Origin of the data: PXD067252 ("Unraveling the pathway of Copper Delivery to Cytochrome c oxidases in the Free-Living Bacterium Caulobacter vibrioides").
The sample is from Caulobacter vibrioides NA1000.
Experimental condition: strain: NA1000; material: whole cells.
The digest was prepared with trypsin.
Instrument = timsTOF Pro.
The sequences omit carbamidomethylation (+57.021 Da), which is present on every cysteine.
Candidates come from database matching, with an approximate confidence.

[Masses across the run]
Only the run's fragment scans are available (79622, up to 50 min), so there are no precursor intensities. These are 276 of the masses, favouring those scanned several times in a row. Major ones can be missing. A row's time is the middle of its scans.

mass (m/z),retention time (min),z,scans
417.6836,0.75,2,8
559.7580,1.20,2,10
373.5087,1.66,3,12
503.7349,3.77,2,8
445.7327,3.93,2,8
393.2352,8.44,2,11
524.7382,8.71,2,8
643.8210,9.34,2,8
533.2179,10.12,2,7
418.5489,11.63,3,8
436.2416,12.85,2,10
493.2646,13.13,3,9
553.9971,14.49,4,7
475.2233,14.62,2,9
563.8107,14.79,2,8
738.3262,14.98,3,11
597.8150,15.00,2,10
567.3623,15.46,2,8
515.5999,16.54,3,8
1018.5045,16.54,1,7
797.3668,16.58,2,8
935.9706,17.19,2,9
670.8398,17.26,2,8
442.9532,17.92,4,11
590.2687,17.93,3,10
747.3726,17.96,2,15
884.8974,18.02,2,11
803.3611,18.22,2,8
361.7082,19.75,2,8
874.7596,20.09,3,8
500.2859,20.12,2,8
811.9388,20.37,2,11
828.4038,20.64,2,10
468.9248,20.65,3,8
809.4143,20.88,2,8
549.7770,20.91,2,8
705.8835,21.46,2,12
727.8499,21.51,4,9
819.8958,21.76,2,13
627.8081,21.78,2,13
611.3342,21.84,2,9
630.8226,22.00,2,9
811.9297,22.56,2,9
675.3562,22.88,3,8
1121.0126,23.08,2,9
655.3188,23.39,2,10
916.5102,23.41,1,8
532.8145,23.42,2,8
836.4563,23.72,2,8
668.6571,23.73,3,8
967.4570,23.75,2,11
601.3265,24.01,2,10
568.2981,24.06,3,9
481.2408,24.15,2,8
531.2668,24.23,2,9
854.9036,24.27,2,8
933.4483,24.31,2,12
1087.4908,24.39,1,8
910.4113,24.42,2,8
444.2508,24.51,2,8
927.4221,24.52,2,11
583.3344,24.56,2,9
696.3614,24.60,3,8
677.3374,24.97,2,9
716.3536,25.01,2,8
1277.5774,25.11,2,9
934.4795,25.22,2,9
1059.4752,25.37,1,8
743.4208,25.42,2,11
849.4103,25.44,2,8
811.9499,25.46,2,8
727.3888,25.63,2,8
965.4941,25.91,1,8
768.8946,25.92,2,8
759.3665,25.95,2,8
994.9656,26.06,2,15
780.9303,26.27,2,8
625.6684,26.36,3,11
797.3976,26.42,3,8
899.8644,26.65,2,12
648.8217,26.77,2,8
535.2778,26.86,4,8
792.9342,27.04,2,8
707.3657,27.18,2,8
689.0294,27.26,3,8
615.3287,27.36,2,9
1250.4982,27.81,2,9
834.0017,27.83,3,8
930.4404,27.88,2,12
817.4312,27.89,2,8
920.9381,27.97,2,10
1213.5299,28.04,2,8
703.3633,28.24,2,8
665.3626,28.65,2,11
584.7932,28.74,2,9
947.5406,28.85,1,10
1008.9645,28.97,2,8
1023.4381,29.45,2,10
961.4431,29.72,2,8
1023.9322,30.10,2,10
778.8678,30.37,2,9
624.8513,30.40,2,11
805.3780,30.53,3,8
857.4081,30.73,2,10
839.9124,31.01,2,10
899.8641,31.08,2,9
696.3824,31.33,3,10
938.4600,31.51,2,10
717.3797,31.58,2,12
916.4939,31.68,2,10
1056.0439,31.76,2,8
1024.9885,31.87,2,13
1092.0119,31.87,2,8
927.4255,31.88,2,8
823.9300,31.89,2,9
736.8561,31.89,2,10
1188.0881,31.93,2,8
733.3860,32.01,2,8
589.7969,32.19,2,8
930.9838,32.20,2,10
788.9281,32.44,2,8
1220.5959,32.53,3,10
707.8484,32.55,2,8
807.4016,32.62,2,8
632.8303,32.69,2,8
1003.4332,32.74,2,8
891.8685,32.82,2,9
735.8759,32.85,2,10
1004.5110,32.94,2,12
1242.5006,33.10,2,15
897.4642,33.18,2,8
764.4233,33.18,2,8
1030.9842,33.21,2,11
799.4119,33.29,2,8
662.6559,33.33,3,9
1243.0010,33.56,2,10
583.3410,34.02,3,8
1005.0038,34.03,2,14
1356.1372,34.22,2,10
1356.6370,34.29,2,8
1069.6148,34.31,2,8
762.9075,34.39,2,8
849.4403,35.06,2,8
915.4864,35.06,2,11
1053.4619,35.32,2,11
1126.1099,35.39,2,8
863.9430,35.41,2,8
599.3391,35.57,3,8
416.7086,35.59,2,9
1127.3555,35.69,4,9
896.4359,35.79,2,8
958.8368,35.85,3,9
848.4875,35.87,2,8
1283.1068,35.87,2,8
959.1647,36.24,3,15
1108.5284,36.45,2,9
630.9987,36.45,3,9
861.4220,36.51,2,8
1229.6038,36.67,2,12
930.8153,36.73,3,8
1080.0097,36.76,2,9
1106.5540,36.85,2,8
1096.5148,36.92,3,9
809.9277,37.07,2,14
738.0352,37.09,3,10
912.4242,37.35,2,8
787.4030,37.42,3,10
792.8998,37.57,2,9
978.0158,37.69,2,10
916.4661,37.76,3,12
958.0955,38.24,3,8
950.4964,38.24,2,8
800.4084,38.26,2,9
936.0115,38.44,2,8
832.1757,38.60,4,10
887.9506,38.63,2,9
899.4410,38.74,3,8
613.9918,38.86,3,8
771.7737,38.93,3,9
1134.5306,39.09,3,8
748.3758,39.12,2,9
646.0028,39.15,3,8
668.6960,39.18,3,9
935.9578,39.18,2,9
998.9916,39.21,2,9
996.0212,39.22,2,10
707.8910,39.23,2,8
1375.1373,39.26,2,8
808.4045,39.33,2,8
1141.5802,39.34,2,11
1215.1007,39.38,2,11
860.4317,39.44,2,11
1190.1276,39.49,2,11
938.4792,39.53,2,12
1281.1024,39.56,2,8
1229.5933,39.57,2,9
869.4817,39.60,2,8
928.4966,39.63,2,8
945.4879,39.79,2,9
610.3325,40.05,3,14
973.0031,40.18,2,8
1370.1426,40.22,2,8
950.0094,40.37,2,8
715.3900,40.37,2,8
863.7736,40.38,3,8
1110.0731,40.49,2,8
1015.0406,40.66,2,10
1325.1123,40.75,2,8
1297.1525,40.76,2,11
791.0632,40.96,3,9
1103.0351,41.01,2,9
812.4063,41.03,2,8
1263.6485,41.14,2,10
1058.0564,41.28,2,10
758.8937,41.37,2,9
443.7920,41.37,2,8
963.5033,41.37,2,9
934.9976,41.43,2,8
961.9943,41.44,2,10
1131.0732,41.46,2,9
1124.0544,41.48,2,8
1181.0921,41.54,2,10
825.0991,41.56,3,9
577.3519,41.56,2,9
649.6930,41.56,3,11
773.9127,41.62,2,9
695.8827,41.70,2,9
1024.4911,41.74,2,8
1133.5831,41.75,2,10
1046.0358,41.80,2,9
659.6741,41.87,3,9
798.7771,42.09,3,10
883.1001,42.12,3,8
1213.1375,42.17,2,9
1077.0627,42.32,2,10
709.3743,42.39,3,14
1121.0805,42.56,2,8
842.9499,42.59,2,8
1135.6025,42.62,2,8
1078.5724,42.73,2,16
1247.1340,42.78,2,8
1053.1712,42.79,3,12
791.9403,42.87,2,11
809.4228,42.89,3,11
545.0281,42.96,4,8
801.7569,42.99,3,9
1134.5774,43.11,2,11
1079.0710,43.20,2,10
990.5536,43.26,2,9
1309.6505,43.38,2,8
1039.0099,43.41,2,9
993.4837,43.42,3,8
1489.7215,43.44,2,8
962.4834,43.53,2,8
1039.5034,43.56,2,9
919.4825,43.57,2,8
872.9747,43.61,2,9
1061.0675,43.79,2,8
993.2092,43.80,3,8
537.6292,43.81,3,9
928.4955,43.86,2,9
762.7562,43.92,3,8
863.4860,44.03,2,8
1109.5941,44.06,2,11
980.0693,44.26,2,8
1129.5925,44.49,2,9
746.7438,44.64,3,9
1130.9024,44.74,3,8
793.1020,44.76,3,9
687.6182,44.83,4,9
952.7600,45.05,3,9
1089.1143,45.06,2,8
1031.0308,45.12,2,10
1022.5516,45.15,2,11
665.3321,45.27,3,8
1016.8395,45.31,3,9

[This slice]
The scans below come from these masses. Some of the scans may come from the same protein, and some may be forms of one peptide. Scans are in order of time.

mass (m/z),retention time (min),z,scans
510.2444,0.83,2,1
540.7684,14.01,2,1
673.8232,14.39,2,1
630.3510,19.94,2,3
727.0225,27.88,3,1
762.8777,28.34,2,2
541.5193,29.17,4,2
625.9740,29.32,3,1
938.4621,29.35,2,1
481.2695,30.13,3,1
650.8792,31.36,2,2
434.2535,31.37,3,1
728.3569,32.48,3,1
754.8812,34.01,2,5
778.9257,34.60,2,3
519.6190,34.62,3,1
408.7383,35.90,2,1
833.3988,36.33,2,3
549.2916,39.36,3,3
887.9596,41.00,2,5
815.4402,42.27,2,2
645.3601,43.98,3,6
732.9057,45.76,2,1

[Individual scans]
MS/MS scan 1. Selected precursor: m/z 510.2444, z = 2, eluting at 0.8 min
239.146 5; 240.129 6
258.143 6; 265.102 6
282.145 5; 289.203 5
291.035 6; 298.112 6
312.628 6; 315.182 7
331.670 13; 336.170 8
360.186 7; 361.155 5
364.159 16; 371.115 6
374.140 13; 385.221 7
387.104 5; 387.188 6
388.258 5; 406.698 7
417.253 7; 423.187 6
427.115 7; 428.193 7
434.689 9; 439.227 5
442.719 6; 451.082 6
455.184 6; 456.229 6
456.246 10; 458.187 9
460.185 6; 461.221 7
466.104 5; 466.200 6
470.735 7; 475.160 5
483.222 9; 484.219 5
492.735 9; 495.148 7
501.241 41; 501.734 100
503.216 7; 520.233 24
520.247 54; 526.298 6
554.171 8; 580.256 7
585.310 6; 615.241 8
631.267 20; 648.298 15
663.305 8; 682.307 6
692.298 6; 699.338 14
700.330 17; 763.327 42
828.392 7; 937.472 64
Candidate sequences:
* QKDQPM(ox)EK (prob. 99%)
Protein: 2-oxoacid ferredoxin oxidoreductase Vor (vor, A0A0H3CCR2)
Assigned peaks:
423.187	y3
520.247	y4
648.298	y5
763.327	y6
258.143	y2-H2O
456.246	y4-CH4SO
503.216	y4-NH3
631.267	y5-NH3
239.146	b2-H2O
483.222	b4-NH3
364.159	b6-NH3++
428.193	b7-H2O++
501.241	p-H2O++
501.734	p-NH3++
374.140	int PM(ox)E

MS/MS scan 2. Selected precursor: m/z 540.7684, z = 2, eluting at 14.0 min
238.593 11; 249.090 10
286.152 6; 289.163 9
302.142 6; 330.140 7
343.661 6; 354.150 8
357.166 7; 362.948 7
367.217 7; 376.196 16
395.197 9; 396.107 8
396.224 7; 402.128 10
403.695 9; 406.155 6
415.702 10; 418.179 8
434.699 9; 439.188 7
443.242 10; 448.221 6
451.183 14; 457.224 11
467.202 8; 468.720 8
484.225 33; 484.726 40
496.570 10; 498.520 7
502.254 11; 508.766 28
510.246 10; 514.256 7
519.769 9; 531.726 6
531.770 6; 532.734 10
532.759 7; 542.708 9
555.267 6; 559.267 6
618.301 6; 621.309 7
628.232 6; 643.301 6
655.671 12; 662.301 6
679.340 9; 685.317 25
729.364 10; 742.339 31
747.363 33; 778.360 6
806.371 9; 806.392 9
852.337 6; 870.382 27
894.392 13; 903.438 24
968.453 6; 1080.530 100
Candidate sequences:
* LPQGPHM(ox)ER (prob. 98%)
Protein: 2-oxoacid ferredoxin oxidoreductase Vor (vor, A0A0H3CCR2)
Assigned peaks:
685.317	y5
742.339	y6
870.382	y7
484.225	y8++
396.224	b4
286.152	y2-H2O
621.309	y5-CH4SO
806.392	y7-CH4SO
903.438	y8-CH4SO
508.766	p-CH4SO++
531.770	p-H2O++
1080.530	p
484.726	y8++ 13C

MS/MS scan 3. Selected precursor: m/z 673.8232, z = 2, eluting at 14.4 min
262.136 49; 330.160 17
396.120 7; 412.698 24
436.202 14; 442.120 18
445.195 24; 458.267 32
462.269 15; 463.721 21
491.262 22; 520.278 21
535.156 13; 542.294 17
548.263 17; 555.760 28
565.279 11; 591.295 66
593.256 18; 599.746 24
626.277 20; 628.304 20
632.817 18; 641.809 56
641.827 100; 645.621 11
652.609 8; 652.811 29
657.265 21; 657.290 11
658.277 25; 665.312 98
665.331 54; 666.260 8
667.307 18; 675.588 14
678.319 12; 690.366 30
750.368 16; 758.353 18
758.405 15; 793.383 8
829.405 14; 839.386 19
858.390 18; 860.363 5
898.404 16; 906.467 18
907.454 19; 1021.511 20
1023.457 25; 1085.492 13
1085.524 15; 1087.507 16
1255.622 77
Candidate sequences:
* M(ox)RHSEVTLDDK (prob. 90%)
Protein: 2-oxoacid ferredoxin oxidoreductase Vor (vor, A0A0H3CCR2)
Assigned peaks:
262.136	y2
591.295	y5
690.366	y6
657.265	b5
1085.492	b9
793.383	b7-CH4SO
839.386	b7-H2O
906.467	b8-CH4SO
665.312	p-NH3++
330.160	int EVT

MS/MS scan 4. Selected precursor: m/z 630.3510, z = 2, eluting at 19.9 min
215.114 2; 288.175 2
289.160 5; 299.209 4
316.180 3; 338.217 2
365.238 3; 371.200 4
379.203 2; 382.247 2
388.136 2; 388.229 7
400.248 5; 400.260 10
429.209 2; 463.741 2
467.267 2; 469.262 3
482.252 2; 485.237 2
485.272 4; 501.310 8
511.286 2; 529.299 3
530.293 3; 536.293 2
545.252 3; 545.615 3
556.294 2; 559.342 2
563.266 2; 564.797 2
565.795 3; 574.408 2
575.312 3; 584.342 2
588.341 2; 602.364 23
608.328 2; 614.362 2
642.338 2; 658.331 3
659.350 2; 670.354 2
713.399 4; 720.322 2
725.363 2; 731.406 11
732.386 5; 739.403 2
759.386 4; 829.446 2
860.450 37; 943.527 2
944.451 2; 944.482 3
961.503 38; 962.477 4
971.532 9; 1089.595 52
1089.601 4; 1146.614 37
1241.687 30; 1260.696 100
Candidate sequences:
* IGKTEETIVGGR (prob. 99%)
Protein: 2-oxoacid ferredoxin oxidoreductase Vor (vor, A0A0H3CCR2)
Assigned peaks:
289.160	y3
388.229	y4
501.310	y5
602.364	y6
731.406	y7
860.450	y8
961.503	y9
1089.595	y10
1146.614	y11
299.209	b3
400.260	b4
529.299	b5
658.331	b6
759.386	b7
971.532	b9
215.114	y2-NH3
371.200	y4-NH3
584.342	y6-H2O
713.399	y7-H2O
944.482	y9-NH3
536.293	y10-H2O++
564.797	y11-H2O++
382.247	b4-H2O
511.286	b5-H2O

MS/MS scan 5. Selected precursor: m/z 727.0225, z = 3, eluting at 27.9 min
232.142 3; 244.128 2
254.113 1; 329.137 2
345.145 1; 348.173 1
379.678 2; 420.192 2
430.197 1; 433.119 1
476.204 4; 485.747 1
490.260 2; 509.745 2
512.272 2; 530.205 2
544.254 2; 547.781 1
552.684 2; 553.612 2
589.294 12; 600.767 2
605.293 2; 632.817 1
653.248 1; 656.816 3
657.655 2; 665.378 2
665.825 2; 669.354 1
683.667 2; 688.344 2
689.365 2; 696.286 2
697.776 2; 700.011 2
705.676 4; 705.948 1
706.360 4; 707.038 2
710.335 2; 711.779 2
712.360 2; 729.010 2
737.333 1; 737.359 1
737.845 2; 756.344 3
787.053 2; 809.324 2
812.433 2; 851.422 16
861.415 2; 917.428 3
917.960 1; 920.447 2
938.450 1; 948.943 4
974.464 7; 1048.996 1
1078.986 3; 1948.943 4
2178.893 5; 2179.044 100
Candidate sequences:
* M(ox)RHSEVTLDDKYVLEDGR (prob. 99%)
Protein: 2-oxoacid ferredoxin oxidoreductase Vor (vor, A0A0H3CCR2)
Assigned peaks:
232.142	y2
476.204	y4
589.294	y5
851.422	y7
490.260	y8++
547.781	y9++
605.293	y10++
712.360	y12++
938.450	y16++
329.137	b5++
756.344	b6
485.747	b8++
600.767	b10++
974.464	b16++
861.415	y15-NH3++
420.192	b7-H2O++
737.333	b12-H2O++
737.845	b12-NH3++
2179.044	p

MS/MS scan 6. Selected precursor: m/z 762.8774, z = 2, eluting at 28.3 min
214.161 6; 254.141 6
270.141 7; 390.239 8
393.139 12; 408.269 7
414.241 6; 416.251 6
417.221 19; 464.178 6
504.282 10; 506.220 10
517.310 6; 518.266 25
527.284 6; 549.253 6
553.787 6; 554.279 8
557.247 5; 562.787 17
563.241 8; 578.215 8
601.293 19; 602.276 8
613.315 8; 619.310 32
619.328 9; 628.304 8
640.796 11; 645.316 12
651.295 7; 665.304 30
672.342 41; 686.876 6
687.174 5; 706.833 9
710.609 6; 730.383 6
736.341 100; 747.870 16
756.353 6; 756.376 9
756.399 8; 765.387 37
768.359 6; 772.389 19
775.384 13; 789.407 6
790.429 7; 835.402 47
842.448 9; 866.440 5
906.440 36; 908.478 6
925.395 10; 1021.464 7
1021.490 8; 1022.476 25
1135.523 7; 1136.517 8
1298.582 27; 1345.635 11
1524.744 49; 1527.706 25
Candidate sequences:
* LLYNDAVAM(ox)TGGQR (prob. 99%)
Protein: 2-oxoacid ferredoxin oxidoreductase Vor (vor, A0A0H3CCR2)
Assigned peaks:
417.221	y4
518.266	y5
665.304	y6
736.341	y7
835.402	y8
906.440	y9
1021.464	y10
1135.523	y11
1298.582	y12
390.239	b3
504.282	b4
619.310	b5
789.407	b7
640.796	y12-H2O++
601.293	b5-H2O
602.276	b5-NH3
672.342	b6-H2O
772.389	b7-NH3
842.448	b8-H2O
1524.744	p
393.139	int YND
464.178	int YNDA
1136.517	y11 13C

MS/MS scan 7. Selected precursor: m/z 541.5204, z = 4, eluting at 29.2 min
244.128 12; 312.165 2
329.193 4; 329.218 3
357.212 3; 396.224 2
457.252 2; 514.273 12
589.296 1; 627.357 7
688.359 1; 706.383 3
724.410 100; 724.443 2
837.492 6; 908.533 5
Candidate sequences:
* MRHSEVTLDDKYVLEDGR (prob. 60%)
Protein: 2-oxoacid ferredoxin oxidoreductase Vor (vor, A0A0H3CCR2), if the peptide is right
Assigned peaks:
589.296	y5
688.359	y6
Probably mixed in: TAALPLGQPGR/2 at m/z 540.81, with b3 244.128, y3 329.193, b4 357.212, y4 457.252, y5 514.273, y6 627.357, y7 724.410, y8 837.492, y9 908.533

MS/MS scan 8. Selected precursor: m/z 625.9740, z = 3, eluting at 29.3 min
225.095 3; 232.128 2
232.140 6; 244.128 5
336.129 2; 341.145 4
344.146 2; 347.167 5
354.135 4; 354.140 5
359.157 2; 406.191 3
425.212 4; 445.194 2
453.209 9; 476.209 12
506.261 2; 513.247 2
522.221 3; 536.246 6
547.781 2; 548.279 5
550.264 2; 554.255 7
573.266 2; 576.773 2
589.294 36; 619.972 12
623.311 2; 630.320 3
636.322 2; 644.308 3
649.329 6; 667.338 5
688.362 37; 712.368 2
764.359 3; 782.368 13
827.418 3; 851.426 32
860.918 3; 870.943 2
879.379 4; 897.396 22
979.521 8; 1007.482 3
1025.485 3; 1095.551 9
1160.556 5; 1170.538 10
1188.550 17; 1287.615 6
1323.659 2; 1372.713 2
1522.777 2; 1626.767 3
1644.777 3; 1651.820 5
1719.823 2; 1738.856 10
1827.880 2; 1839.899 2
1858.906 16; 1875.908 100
Compared with scan 5, this peptide measures about 303.15 Da lighter. The peaks in common include that scan's y2, y4, y5, y7 and y9++. Moved by the same mass: scan 5's b6 to 453.209 (b4 here).
Candidate sequences:
* HSEVTLDDKYVLEDGR (prob. 99%)
Protein: 2-oxoacid ferredoxin oxidoreductase Vor (vor, A0A0H3CCR2)
Assigned peaks:
232.140	y2
347.167	y3
476.209	y4
589.294	y5
688.362	y6
851.426	y7
979.521	y8
547.781	y9++
1522.777	y13
1651.820	y14
1738.856	y15
225.095	b2
354.140	b3
453.209	b4
554.255	b5
667.338	b6
782.368	b7
897.396	b8
1025.485	b9
513.247	b9++
1188.550	b10
1287.615	b11
644.308	b11++
1644.777	b14
860.918	y15-H2O++
336.129	b3-H2O
536.246	b5-H2O
649.329	b6-H2O
764.359	b7-H2O
879.379	b8-H2O
1007.482	b9-H2O
1170.538	b10-H2O
1626.767	b14-H2O
425.212	a4
1160.556	a10
619.972	p-H2O+++
1875.908	p
244.128	int DK
344.146	int LDD
359.157	int DDK
445.194	int TLDD
506.261	int DKYV
522.221	int DDKY

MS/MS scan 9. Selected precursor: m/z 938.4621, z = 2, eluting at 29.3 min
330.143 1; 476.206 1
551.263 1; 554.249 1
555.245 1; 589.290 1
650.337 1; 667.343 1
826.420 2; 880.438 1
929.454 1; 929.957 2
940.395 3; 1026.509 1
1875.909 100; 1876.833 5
Same neutral mass as scan 8, at another charge and at about the same time. Shared peaks include that scan's b5, b6, y4 and y5.
Candidate sequences:
* HSEVTLDDKYVLEDGR (prob. 90%)
Protein: 2-oxoacid ferredoxin oxidoreductase Vor (vor, A0A0H3CCR2)
Assigned peaks:
476.206	y4
589.290	y5
826.420	y14++
554.249	b5
667.343	b6
330.143	y3-NH3
929.454	p-H2O++
929.957	p-NH3++

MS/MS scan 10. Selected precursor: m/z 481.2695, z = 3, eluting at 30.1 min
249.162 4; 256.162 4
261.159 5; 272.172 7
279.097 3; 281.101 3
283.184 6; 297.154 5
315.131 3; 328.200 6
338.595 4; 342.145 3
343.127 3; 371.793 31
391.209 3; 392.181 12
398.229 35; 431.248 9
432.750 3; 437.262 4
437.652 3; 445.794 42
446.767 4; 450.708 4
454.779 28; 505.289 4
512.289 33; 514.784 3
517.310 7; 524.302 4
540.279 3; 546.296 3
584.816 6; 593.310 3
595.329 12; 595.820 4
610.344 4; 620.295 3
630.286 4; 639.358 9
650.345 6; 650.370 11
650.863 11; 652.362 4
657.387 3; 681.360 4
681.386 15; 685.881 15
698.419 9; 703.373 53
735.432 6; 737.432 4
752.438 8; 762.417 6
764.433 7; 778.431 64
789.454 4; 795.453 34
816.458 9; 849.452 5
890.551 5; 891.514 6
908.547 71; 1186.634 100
Candidate sequences:
* AALYDLPAQARPR (prob. 99%)
Protein: 2-oxoacid ferredoxin oxidoreductase Vor (vor, A0A0H3CCR2)
Assigned peaks:
272.172	y2
698.419	y6
795.453	y7
398.229	y7++
908.547	y8
454.779	y8++
512.289	y9++
1186.634	y10
650.370	y11++
685.881	y12++
256.162	b3
610.344	y5-NH3
681.386	y6-NH3
778.431	y7-NH3
891.514	y8-NH3
584.816	y10-H2O++
279.097	int YD
297.154	int PAQ
392.181	int LYD

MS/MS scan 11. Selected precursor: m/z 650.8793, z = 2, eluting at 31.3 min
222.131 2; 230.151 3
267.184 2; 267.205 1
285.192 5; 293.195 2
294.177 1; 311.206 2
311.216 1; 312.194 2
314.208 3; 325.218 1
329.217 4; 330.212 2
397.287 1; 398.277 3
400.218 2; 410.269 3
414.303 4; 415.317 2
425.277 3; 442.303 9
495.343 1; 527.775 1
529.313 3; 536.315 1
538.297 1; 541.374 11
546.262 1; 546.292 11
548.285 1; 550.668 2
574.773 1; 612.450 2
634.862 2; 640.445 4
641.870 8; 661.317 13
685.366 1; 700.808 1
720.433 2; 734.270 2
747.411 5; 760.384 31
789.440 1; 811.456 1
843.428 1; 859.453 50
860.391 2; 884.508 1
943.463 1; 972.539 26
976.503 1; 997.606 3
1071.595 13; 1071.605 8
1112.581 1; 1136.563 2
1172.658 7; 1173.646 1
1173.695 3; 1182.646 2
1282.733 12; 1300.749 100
Candidate sequences:
* KTVIVVDELER (prob. 99%)
Protein: 2-oxoacid ferredoxin oxidoreductase Vor (vor, A0A0H3CCR2)
Assigned peaks:
546.292	y4
661.317	y5
760.384	y6
859.453	y7
972.539	y8
1071.605	y9
536.315	y9++
1172.658	y10
230.151	b2
329.217	b3
442.303	b4
541.374	b5
640.445	b6
884.508	b8
997.606	b9
400.218	y3-NH3
311.206	b3-H2O
312.194	b3-NH3
425.277	b4-NH3
612.450	a6
641.870	p-H2O++
1300.749	p
314.208	int TVI

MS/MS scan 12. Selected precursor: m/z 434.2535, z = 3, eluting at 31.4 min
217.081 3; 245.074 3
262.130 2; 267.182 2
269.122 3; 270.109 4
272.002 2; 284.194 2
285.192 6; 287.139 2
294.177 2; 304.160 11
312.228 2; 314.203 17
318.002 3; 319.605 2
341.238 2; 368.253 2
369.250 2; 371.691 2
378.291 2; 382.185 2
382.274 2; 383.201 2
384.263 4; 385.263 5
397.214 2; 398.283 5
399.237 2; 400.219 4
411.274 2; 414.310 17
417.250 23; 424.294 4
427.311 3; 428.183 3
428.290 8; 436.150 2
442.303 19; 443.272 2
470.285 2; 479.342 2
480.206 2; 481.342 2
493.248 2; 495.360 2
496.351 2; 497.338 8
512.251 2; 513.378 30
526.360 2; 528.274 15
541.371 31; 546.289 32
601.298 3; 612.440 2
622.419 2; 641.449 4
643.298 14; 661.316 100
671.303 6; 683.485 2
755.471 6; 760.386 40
Same neutral mass as scan 11, in a different charge state and at about the same time. Recurring here: that scan's b4, b5, y4, y5 and y6.
Candidate sequences:
* KTVIVVDELER (prob. 99%)
Protein: 2-oxoacid ferredoxin oxidoreductase Vor (vor, A0A0H3CCR2)
Assigned peaks:
304.160	y2
417.250	y3
546.289	y4
661.316	y5
760.386	y6
442.303	b4
541.371	b5
755.471	b7
287.139	y2-NH3
399.237	y3-H2O
400.219	y3-NH3
528.274	y4-H2O
643.298	y5-H2O
371.691	y6-H2O++
424.294	b4-H2O
414.310	a4
513.378	a5
312.228	int VIV

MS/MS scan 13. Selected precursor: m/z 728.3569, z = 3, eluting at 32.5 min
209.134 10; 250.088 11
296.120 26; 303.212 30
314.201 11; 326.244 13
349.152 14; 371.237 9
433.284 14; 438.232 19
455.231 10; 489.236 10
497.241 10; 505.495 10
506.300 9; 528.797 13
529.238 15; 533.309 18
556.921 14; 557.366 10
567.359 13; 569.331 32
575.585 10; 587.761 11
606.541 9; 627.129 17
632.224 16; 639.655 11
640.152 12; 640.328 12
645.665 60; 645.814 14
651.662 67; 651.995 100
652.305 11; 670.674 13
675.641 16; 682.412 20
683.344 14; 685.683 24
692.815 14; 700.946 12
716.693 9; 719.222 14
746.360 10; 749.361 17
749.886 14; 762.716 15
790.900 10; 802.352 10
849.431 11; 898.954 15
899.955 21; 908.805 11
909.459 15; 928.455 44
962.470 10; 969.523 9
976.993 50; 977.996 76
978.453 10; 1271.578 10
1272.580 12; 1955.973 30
Candidate sequences:
* ETPGTTVLLYDQTCATEKR (prob. 99%)
Protein: 2-oxoacid ferredoxin oxidoreductase Vor (vor, A0A0H3CCR2)
Assigned peaks:
303.212	y2
533.309	y4
497.241	y8++
1271.578	y10
749.361	y12++
849.431	y14++
899.955	y15++
928.455	y16++
976.993	y17++
651.662	y17+++
746.360	y6-H2O
651.995	y17+++ 13C
1272.580	y10 13C

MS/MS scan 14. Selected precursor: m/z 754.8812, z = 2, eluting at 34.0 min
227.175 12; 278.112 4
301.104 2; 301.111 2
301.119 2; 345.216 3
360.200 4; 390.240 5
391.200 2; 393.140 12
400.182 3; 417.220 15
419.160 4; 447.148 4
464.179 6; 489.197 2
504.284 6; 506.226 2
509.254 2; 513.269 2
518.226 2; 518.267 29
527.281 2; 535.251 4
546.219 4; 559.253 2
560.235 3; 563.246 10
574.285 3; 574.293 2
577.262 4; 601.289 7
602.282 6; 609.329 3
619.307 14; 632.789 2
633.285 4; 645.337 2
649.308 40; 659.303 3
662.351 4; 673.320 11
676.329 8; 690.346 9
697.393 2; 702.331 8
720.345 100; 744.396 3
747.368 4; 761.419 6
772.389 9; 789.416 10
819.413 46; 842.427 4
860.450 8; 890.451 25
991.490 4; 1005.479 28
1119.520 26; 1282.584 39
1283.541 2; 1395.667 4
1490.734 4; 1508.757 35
Compared with scan 6, the neutral mass is about 15.99 Da lighter. Recurring here: that scan's b3, b4, b5, b7, y4 and y5. Moved by the same mass: scan 6's y6 to 649.308, y7 to 720.345, y8 to 819.413, y9 to 890.451, y10 to 1005.479.
Candidate sequences:
* LLYNDAVAMTGGQR (prob. 99%)
Protein: 2-oxoacid ferredoxin oxidoreductase Vor (vor, A0A0H3CCR2)
Assigned peaks:
360.200	y3
417.220	y4
518.267	y5
649.308	y6
720.345	y7
819.413	y8
890.451	y9
1005.479	y10
1119.520	y11
1282.584	y12
1395.667	y13
227.175	b2
390.240	b3
504.284	b4
619.307	b5
690.346	b6
789.416	b7
860.450	b8
991.490	b9
702.331	y7-H2O
632.789	y12-H2O++
633.285	y12-NH3++
602.282	b5-NH3
673.320	b6-NH3
772.389	b7-NH3
662.351	a6
761.419	a7
1508.757	p
278.112	int YN
391.200	int LYN
393.140	int YND
400.182	int NDAV
464.179	int YNDA
506.226	int LYND

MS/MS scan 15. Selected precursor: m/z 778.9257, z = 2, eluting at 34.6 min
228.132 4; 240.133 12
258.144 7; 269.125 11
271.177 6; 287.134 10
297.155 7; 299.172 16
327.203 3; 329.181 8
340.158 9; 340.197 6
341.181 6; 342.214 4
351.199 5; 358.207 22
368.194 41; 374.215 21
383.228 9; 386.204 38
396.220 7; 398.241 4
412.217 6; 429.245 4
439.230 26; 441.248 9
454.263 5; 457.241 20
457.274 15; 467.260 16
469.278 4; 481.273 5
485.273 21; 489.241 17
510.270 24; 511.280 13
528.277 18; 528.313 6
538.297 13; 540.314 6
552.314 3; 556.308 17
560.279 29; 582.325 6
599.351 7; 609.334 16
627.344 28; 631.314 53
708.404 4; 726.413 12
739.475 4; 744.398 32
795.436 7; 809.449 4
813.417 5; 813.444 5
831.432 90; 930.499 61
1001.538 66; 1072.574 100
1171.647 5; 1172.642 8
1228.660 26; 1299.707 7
Candidate sequences:
* VSAAGVAAVSLAADQAR (prob. 99%)
Protein: 2-oxoacid ferredoxin oxidoreductase Vor (vor, A0A0H3CCR2)
Assigned peaks:
374.215	y3
489.241	y4
560.279	y5
631.314	y6
744.398	y7
831.432	y8
930.499	y9
1001.538	y10
1072.574	y11
1171.647	y12
1228.660	y13
1299.707	y14
258.144	b3
329.181	b4
386.204	b5
485.273	b6
556.308	b7
627.344	b8
726.413	b9
813.444	b10
813.417	y8-H2O
457.241	y9-NH3++
528.277	y11-NH3++
240.133	b3-H2O
368.194	b5-H2O
467.260	b6-H2O
538.297	b7-H2O
609.334	b8-H2O
708.404	b9-H2O
795.436	b10-H2O
358.207	a5
457.274	a6
528.313	a7
599.351	a8
228.132	int AGV
287.134	int SAAG
299.172	int AAGV

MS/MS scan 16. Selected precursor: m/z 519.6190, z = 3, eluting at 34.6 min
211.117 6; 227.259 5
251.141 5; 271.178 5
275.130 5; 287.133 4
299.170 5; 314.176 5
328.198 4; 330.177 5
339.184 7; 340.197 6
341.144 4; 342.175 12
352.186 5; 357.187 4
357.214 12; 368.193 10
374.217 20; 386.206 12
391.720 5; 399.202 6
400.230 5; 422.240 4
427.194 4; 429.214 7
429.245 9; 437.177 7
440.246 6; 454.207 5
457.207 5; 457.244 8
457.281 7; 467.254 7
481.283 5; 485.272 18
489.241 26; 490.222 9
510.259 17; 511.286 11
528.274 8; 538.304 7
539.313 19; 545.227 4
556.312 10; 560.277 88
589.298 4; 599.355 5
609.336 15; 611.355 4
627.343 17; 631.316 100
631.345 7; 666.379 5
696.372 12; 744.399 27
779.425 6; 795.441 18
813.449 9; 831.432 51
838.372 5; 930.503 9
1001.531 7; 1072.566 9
Same neutral mass as scan 15, at another charge and at about the same time. Shared peaks include that scan's y4, y5, y6, y7, y8, y9, y10 and y11.
Candidate sequences:
* VSAAGVAAVSLAADQAR (prob. 99%)
Protein: 2-oxoacid ferredoxin oxidoreductase Vor (vor, A0A0H3CCR2)
Assigned peaks:
374.217	y3
489.241	y4
560.277	y5
631.316	y6
744.399	y7
831.432	y8
930.503	y9
1001.531	y10
1072.566	y11
386.206	b5
485.272	b6
556.312	b7
627.343	b8
813.449	b10
357.187	y3-NH3
457.244	y9-NH3++
528.274	y11-NH3++
368.193	b5-H2O
467.254	b6-H2O
538.304	b7-H2O
609.336	b8-H2O
795.441	b10-H2O
599.355	a8
287.133	int SAAG
299.170	int AAGV

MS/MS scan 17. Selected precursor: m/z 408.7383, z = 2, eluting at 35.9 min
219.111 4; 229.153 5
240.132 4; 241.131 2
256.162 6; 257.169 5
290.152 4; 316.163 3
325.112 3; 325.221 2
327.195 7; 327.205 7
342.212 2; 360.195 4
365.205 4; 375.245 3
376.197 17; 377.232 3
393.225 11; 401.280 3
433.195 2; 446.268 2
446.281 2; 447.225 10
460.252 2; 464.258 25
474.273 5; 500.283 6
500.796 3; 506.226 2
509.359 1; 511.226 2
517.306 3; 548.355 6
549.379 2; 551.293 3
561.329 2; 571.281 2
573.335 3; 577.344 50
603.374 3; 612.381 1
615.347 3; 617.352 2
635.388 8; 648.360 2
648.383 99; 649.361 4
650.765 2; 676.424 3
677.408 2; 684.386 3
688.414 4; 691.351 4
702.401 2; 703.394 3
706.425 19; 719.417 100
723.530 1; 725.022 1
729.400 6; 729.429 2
Candidate sequences:
* PAALAFAR (prob. 98%)
Protein: 2-oxoacid ferredoxin oxidoreductase Vor (vor, A0A0H3CCR2)
Assigned peaks:
393.225	y3
464.258	y4
577.344	y5
648.383	y6
719.417	y7
240.132	b3
376.197	y3-NH3
702.401	y7-NH3
219.111	int AF

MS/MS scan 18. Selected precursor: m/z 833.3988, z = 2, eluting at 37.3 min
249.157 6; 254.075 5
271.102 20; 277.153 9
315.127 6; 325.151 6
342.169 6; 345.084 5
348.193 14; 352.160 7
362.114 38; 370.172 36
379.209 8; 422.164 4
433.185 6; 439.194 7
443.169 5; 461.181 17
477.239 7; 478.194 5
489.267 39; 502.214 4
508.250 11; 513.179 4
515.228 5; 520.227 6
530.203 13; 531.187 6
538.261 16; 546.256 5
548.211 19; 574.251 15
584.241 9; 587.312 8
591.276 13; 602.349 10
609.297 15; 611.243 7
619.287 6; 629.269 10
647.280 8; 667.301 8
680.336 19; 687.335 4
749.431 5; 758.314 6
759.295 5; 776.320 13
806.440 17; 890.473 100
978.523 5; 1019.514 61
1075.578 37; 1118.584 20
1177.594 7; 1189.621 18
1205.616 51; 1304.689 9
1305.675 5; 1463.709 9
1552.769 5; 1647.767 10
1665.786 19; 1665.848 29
Candidate sequences:
* SNCVSVEPLATEFGR (prob. 99%)
Protein: 2-oxoacid ferredoxin oxidoreductase Vor (vor, A0A0H3CCR2)
Assigned peaks:
379.209	y3
508.250	y4
609.297	y5
680.336	y6
890.473	y8
1019.514	y9
1118.584	y10
1205.616	y11
1304.689	y12
362.114	b3
461.181	b4
548.211	b5
647.280	b6
776.320	b7
345.084	b3-NH3
443.169	b4-H2O
530.203	b5-H2O
531.187	b5-NH3
629.269	b6-H2O
758.314	b7-H2O
759.295	b7-NH3
433.185	a4
619.287	a6
1665.786	p
Probably mixed in: LYAENPATGFLPSTGK/2 at m/z 833.43, with b2 277.153, b3 348.193, y5 489.267, b5 591.276, y6 602.349, y8 806.440, y10 978.523, y11 1075.578, b11 1177.594, y12 1189.621, y15 1552.769

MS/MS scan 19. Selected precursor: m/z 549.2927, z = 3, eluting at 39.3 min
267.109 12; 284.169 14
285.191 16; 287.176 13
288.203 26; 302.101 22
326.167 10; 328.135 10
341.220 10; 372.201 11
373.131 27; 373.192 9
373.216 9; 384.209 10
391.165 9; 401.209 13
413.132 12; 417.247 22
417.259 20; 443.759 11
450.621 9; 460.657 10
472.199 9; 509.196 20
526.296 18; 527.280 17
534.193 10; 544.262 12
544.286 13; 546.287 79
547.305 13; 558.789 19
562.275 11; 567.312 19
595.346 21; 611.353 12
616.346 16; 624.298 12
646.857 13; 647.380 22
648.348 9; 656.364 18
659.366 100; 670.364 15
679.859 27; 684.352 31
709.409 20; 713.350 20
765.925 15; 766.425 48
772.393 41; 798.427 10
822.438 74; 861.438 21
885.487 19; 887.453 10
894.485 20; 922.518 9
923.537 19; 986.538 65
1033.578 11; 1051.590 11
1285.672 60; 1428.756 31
Candidate sequences:
* AFAAGLETLM(ox)VIEHK (prob. 90%)
Protein: 2-oxoacid ferredoxin oxidoreductase Vor (vor, A0A0H3CCR2)
Assigned peaks:
284.169	y2
526.296	y4
772.393	y6
885.487	y7
986.538	y8
1285.672	y11

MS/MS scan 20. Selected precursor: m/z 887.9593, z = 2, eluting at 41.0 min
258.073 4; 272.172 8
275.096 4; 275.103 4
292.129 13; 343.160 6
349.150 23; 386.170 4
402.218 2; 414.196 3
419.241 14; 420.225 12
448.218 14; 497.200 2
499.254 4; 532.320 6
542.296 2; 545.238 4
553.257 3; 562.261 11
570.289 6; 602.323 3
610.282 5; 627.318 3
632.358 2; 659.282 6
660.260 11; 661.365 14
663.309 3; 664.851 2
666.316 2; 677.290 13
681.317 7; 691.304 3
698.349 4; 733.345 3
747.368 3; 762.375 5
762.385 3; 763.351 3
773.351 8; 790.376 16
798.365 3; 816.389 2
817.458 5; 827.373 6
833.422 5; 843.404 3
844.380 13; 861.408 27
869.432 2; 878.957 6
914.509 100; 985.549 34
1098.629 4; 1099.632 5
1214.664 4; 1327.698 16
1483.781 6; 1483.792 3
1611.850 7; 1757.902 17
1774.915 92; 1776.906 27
Candidate sequences:
* YQGVNDLAPGVEIFPR (prob. 99%)
Protein: 2-oxoacid ferredoxin oxidoreductase Vor (vor, A0A0H3CCR2)
Assigned peaks:
272.172	y2
419.241	y3
532.320	y4
661.365	y5
817.458	y7
914.509	y8
985.549	y9
1098.629	y10
1327.698	y12
1483.792	y14
1611.850	y15
292.129	b2
349.150	b3
448.218	b4
562.261	b5
677.290	b6
790.376	b7
861.408	b8
402.218	y3-NH3
275.103	b2-NH3
545.238	b5-NH3
659.282	b6-H2O
660.260	b6-NH3
773.351	b7-NH3
843.404	b8-H2O
844.380	b8-NH3
420.225	a4
762.375	a7
878.957	p-H2O++
1774.915	p
343.160	int NDL
386.170	int GVND
414.196	int NDLA
1099.632	y10 13C

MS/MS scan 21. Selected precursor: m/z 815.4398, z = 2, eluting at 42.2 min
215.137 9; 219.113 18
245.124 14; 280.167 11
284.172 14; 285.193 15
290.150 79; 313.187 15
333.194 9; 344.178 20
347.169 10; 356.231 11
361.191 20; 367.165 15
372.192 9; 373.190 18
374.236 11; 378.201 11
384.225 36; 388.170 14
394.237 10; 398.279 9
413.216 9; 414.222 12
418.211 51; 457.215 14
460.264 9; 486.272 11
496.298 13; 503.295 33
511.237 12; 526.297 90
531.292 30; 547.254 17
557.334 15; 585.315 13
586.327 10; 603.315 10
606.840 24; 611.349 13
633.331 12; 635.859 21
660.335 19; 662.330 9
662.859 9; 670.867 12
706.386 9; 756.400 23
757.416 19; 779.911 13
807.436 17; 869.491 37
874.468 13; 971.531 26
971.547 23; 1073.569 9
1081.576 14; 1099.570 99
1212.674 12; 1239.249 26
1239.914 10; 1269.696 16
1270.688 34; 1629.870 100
Compared with scan 19, the neutral mass is about 15.99 Da lighter. Shared peaks include scan 19's y2 and y4. Moved by the same mass: scan 19's y6 to 756.400, y7 to 869.491, y11 to 1269.696.
Candidate sequences:
* AFAAGLETLMVIEHK (prob. 99%)
Protein: 2-oxoacid ferredoxin oxidoreductase Vor (vor, A0A0H3CCR2)
Assigned peaks:
284.172	y2
413.216	y3
526.297	y4
756.400	y6
869.491	y7
1099.570	y9
1212.674	y10
606.840	y10++
1269.696	y11
670.867	y12++
706.386	y13++
779.911	y14++
219.113	b2
290.150	b3
361.191	b4
418.211	b5
531.292	b6
660.335	b7
874.468	b9
1081.576	y9-H2O
333.194	a4
503.295	a6
1629.870	p
215.137	int TL
313.187	int AAGL
347.169	int FAAG

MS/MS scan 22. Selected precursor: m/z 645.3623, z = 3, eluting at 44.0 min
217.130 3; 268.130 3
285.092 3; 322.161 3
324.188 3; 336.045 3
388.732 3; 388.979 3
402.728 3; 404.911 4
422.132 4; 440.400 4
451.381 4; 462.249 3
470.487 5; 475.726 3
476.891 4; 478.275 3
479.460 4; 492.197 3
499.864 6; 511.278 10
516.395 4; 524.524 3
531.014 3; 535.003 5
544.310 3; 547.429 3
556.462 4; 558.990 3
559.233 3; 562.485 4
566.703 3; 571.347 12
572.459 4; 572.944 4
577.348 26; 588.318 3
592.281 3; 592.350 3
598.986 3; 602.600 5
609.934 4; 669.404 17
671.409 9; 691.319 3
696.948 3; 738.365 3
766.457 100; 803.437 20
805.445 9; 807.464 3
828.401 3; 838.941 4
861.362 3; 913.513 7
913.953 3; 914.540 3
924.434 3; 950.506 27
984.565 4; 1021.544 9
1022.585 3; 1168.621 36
Candidate sequences:
* HQIVVPEFAFPPGGLGIR (prob. 90%)
Protein: 2-oxoacid ferredoxin oxidoreductase Vor (vor, A0A0H3CCR2)
Assigned peaks:
669.404	y7
766.457	y8
913.513	y9
984.565	y10
478.275	b4
577.348	b5
803.437	b7
950.506	b8
1021.544	b9
511.278	b9++
1168.621	b10
592.281	int PEFAF

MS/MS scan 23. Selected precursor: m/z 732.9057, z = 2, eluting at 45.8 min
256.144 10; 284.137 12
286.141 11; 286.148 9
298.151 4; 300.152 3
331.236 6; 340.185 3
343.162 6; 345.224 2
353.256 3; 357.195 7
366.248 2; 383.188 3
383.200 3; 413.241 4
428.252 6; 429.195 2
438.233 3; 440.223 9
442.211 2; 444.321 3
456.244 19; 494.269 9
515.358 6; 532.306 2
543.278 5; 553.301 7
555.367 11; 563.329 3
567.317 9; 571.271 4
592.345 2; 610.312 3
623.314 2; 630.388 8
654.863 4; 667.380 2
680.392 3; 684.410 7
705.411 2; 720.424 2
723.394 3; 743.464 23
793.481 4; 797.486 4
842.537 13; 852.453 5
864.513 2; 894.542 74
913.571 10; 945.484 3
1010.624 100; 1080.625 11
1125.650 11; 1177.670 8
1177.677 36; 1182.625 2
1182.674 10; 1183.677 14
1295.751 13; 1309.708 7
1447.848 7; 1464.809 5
Candidate sequences:
* VGMPWPLEPLGLR (prob. 99%)
Protein: 2-oxoacid ferredoxin oxidoreductase Vor (vor, A0A0H3CCR2)
Assigned peaks:
345.224	y3
555.367	y5
684.410	y6
797.486	y7
894.542	y8
1080.625	y9
1177.670	y10
654.863	y11++
571.271	b5
667.380	y6-NH3
532.306	y9-NH3++
543.278	a5
1464.809	p
340.185	int PLE
Probably mixed in: GLLGDPAVLDAILAK/2 at m/z 733.43, with y3 331.236, y4 444.321, b5 456.244, y5 515.358, b6 553.301, y7 743.464, y8 842.537, y9 913.571, y10 1010.624, y11 1125.650, y12 1182.674, y13 1295.751

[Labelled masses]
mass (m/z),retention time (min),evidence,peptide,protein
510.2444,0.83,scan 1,QKDQPM(ox)EK,vor
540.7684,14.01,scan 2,LPQGPHM(ox)ER,vor
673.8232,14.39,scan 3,M(ox)RHSEVTLDDK,vor
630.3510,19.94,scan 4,IGKTEETIVGGR,vor
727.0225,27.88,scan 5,M(ox)RHSEVTLDDKYVLEDGR,vor
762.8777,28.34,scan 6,LLYNDAVAM(ox)TGGQR,vor
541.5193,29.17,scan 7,MRHSEVTLDDKYVLEDGR (uncertain),"vor, if the peptide is right"
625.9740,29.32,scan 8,HSEVTLDDKYVLEDGR,vor
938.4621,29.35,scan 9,HSEVTLDDKYVLEDGR,vor
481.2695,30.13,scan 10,AALYDLPAQARPR,vor
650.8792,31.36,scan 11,KTVIVVDELER,vor
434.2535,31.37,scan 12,KTVIVVDELER,vor
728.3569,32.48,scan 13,ETPGTTVLLYDQTCATEKR,vor
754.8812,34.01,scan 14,LLYNDAVAMTGGQR,vor
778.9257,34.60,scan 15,VSAAGVAAVSLAADQAR,vor
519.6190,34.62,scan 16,VSAAGVAAVSLAADQAR,vor
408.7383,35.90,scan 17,PAALAFAR,vor
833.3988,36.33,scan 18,SNCVSVEPLATEFGR,vor
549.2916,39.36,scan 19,AFAAGLETLM(ox)VIEHK,vor
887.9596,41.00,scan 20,YQGVNDLAPGVEIFPR,vor
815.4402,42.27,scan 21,AFAAGLETLMVIEHK,vor
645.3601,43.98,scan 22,HQIVVPEFAFPPGGLGIR,vor
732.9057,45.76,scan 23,VGMPWPLEPLGLR,vor

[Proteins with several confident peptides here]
- Scans 1, 2, 3, 4, 5, 6, 8, 9, 10, 11, 12, 13, 14, 15, 16, 17, 18, 19, 20, 21, 22 and 23: 17 peptides of 2-oxoacid ferredoxin oxidoreductase Vor (vor, A0A0H3CCR2). These scans cover residues 1-18, 219-244, 254-261, 318-345, 355-367, 399-407, 415-431, 526-539, 560-586, 598-616, 648-662 and 771-782 of its 1146 residues. Scan 7 may belong here too.